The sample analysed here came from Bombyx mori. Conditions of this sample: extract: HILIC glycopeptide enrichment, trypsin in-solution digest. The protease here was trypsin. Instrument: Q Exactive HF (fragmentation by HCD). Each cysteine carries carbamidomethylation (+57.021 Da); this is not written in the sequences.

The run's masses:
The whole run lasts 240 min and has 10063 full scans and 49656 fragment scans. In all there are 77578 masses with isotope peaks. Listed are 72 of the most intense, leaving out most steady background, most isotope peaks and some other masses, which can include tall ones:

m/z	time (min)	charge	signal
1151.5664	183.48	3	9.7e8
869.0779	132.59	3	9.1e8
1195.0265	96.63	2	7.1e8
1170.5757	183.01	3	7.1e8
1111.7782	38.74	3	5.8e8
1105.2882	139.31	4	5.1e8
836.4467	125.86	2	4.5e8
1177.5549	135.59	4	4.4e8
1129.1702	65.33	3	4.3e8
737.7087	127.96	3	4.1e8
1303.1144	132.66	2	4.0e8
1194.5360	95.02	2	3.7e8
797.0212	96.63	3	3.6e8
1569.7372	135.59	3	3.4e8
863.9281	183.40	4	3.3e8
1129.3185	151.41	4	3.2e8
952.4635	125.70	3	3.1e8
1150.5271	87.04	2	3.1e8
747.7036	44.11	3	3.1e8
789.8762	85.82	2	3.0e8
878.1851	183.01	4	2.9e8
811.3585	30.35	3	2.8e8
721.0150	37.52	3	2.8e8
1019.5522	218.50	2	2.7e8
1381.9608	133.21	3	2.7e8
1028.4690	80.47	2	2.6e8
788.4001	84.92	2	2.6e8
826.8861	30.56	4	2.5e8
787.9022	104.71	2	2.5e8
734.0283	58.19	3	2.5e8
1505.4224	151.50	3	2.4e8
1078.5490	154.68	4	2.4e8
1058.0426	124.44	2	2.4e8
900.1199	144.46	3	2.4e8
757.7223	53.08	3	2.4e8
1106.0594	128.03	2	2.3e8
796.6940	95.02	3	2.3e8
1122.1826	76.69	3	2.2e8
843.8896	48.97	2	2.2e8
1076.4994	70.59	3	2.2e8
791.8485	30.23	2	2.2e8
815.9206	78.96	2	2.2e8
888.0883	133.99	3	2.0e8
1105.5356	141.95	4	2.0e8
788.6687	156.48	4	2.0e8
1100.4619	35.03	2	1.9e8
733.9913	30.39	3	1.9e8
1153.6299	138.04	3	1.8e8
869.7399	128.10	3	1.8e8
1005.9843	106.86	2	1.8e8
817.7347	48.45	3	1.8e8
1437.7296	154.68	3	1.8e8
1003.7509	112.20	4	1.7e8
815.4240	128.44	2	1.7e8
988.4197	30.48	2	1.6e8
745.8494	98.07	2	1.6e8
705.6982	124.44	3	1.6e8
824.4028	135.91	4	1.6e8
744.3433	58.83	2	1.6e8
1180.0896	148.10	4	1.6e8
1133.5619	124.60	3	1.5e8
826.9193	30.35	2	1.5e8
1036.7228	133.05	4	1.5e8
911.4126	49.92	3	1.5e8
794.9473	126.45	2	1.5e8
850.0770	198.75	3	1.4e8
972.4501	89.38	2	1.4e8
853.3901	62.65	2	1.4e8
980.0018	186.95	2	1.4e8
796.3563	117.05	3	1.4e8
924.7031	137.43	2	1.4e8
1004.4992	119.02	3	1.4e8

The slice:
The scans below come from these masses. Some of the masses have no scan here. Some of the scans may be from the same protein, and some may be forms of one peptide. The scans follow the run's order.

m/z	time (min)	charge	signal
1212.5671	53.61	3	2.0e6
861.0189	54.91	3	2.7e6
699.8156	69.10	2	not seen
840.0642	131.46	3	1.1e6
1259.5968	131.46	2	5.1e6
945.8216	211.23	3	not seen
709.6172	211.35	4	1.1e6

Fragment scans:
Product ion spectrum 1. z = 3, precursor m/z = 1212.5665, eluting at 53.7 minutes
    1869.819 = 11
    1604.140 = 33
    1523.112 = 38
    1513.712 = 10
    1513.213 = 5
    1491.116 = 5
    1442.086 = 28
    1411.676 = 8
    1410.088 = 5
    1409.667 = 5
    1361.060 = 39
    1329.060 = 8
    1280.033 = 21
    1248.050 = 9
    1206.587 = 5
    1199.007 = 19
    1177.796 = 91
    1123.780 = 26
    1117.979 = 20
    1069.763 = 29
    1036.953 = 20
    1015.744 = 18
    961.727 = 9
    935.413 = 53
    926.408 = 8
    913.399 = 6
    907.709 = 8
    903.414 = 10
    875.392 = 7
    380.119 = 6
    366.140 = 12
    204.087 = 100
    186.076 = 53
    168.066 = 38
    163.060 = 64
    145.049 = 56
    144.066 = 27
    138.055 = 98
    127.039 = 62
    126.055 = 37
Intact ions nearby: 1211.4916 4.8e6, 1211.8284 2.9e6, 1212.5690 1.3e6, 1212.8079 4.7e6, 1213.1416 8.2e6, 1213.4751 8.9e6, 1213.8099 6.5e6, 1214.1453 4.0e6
Matched peaks: nothing assigned
Peptide call: unknown

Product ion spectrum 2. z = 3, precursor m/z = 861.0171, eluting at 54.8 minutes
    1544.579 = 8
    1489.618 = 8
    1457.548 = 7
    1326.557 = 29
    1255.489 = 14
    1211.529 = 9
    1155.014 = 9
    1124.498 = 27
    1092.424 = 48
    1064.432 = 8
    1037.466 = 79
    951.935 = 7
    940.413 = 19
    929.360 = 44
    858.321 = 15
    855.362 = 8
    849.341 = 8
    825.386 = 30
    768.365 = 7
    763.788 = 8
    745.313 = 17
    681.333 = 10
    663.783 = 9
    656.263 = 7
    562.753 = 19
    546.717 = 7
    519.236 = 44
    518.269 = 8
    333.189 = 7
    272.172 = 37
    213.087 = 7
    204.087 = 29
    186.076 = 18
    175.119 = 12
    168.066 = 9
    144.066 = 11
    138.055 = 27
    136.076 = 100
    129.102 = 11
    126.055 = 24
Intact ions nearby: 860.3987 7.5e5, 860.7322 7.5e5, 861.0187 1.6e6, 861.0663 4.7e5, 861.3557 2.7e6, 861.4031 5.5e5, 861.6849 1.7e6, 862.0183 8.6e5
Matched peaks:
- y8, 1037.466
- y4, 519.236
- y9, 1124.498
- y9^2, 562.753
- y1, 175.119
- b15-H2O^2, 763.788
- b15, 1544.579
- b14, 1457.548
Peptide call: SACSSAAM(+15.99)TKDTDDSKCETPSCR
Assignment confidence: 0.60
Alternative assignments: none
From: DUF4776 domain-containing protein (A0A8R2AK24), if the peptide is right

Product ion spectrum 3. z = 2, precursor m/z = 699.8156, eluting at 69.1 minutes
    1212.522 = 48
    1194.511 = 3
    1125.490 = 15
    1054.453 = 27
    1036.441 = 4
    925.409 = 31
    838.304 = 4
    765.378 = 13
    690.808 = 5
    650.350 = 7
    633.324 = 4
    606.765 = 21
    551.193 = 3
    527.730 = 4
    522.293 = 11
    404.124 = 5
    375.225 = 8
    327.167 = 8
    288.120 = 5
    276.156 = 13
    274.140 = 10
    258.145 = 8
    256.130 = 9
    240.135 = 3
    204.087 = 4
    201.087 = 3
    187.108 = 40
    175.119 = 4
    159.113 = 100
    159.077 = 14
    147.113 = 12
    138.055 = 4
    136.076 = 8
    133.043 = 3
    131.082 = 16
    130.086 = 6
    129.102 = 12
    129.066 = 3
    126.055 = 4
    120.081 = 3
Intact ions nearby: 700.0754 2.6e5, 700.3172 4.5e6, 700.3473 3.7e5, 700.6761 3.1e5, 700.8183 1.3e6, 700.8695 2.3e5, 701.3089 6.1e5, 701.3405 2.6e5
Matched peaks:
- a2, 159.113
- y10, 1212.522
- b2, 187.108
- y7, 925.409
- y8, 1054.453
- y10^2, 606.765
- int(SA-CO), 131.082
- y9, 1125.490
- int(SA), 159.077
- y2, 276.156
- y6, 765.378
- y1, 147.113
- y1-H2O, 129.102
- y4, 522.293
- b3, 274.140
- b3-H2O, 256.130
- y2-H2O, 258.145
- b4-H2O, 327.167
- y3, 375.225
- y5, 650.350
- y1-NH3, 130.086
- int(SAE), 288.120
- precursor-H2O^2, 690.808
- int(CDQ), 404.124
- y8-H2O, 1036.441
- y5-NH3, 633.324
- y8^2, 527.730
- F immonium, 120.081
- int(CDQF), 551.193
- C(cam) immonium, 133.043
- int(AE), 201.087
- y10-H2O, 1194.511
Peptide call: SVSAECDQFVEK
Assignment confidence: 0.99
Alternative assignments: none
From: BmP109 (692367, O15997)

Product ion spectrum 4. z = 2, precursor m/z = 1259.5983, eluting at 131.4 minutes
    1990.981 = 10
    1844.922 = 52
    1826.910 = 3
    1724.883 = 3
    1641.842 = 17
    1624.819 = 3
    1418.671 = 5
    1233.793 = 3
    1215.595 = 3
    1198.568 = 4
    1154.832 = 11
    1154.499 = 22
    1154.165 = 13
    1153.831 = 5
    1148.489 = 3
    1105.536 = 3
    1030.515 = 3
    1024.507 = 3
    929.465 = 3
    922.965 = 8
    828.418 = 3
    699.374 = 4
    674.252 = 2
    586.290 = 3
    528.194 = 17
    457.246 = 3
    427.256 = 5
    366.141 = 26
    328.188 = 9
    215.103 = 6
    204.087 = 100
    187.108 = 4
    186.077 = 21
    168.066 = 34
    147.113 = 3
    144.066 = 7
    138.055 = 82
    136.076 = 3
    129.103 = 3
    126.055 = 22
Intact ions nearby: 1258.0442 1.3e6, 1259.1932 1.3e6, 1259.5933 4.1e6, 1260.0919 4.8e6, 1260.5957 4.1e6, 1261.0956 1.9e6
Matched peaks:
- oxonium HexNAc, 204.087
- oxonium HexNAc fragment, 138.055
- Y1, 1844.922
- oxonium HexNAc-2H2O, 168.066
- oxonium HexHexNAc, 366.141
- oxonium HexNAc-H2O, 186.077
- Y0, 1641.842
- oxonium Hex2HexNAc, 528.194
- Y1+Fuc, 1990.981
- b3, 328.188
- Y1^2, 922.965
- oxonium HexNAc fragment, 144.066
- b2, 215.103
- b4, 427.256
- a2, 187.108
- y5, 699.374
- y10-NH3, 1198.568
- y7, 929.465
- y1-H2O, 129.103
- Y immonium, 136.076
- y3, 457.246
- Y2^2, 1024.507
- y8, 1030.515
- y10, 1215.595
- y4, 586.290
- y1, 147.113
- Y3^2, 1105.536
- y6, 828.418
Peptide call: DVLVANTTELEFYK carrying about 876 Da of N-glycan of unsettled composition
Assignment confidence: 0.90
Alternative assignments: none
From: BmP109 (692367, O15997)

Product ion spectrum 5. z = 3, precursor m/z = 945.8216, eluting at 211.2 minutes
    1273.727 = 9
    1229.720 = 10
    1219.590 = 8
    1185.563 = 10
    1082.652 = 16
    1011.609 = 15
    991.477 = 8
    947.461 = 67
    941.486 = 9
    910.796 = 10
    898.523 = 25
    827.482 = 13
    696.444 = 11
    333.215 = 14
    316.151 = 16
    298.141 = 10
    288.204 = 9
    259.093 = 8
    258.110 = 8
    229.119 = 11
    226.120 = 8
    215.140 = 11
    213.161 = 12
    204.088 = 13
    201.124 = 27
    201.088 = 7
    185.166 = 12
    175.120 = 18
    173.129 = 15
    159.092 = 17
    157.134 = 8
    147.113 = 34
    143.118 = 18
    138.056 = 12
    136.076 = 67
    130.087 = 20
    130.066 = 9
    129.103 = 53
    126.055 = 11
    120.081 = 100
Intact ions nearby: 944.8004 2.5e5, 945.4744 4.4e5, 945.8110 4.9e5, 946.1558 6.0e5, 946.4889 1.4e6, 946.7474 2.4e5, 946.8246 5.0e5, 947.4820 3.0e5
Matched peaks:
- F immonium, 120.081
- y1-H2O, 129.103
- y1, 147.113
- b2, 201.124
- y8, 898.523
- y1-NH3, 130.087
- b3, 316.151
- y10, 1082.652
- y9, 1011.609
- a2, 173.129
- y3, 333.215
- y7, 827.482
- y6, 696.444
- int(DI), 229.119
- y4-NH3^2, 215.140
- y11, 1229.720
- b3-H2O, 298.141
- b9, 991.477
- b11, 1219.590
- int(EE), 259.093
Peptide call: LSDIDKDGFLDEEEFALAMHLISVK
Assignment confidence: 0.99
Alternative assignments: none
From: Achaete scute target 1 (A0A8R2G8Y0)

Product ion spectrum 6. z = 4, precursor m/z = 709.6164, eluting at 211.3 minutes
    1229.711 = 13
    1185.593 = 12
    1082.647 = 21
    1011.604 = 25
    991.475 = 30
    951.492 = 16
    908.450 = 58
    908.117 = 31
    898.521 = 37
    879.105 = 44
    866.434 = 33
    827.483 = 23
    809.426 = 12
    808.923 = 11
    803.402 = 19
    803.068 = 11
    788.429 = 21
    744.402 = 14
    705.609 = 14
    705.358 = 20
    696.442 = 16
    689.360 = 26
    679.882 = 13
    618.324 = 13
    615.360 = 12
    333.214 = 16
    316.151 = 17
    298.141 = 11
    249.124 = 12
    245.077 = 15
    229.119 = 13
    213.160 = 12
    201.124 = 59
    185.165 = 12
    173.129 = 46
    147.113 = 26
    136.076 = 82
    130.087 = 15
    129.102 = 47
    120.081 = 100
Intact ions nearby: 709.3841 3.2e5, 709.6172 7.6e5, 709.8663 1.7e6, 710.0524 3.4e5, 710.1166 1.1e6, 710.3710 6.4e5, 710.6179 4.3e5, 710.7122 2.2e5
The same neutral mass as scan 5, at another charge and at about the same time. Recurring here: that scan's y1, y3, y6, y7, y8, y9, y10 and y11.
Matched peaks:
- F immonium, 120.081
- b2, 201.124
- y24^3 M+1, 908.450
- y1-H2O, 129.102
- a2, 173.129
- y23^3, 879.105
- y8, 898.521
- y15^2, 866.434
- y24^3, 908.117
- b9, 991.475
- y1, 147.113
- y9, 1011.604
- y7, 827.483
- y10, 1082.647
- precursor-NH3^4, 705.358
- y21^3 M+1, 803.402
- b3, 316.151
- y6, 696.442
- y3, 333.214
- int(DE), 245.077
- y1-NH3, 130.087
- precursor-NH3^4 M+1, 705.609
- y13^2, 744.402
- int(DI), 229.119
- y12^2, 679.882
- y11, 1229.711
- y11^2, 615.360
- y14^2 M+1, 809.426
- y21^3, 803.068
- y14^2, 808.923
- b3-H2O, 298.141
Peptide call: LSDIDKDGFLDEEEFALAMHLISVK
Assignment confidence: 0.99
Alternative assignments: none
From: Achaete scute target 1 (A0A8R2G8Y0)

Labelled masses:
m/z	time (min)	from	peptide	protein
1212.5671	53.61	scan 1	unassigned	-
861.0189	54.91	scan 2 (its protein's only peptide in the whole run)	SACSSAAM(+15.99)TKDTDDSKCETPSCR (uncertain)	DUF4776 domain-containing protein (A0A8R2AK24), if the peptide is right (rests on one peptide)
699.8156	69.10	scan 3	SVSAECDQFVEK	BmP109 (O15997)
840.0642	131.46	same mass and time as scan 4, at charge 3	DVLVANTTELEFYK with an N-glycan of about 876 Da, composition not settled	BmP109 (O15997)
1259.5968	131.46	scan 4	DVLVANTTELEFYK, glycosylated (about 876 Da of glycan, composition uncertain)	BmP109 (O15997)
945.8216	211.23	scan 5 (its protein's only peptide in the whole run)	LSDIDKDGFLDEEEFALAMHLISVK	Achaete scute target 1 (A0A8R2G8Y0) (rests on one peptide)
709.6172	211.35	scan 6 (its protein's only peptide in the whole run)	LSDIDKDGFLDEEEFALAMHLISVK	Achaete scute target 1 (A0A8R2G8Y0) (rests on one peptide)

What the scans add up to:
- Scans 3 and 4: 2 peptides of BmP109 (692367, O15997). These scans cover residues 423-436 and 824-835 of its 965 residues.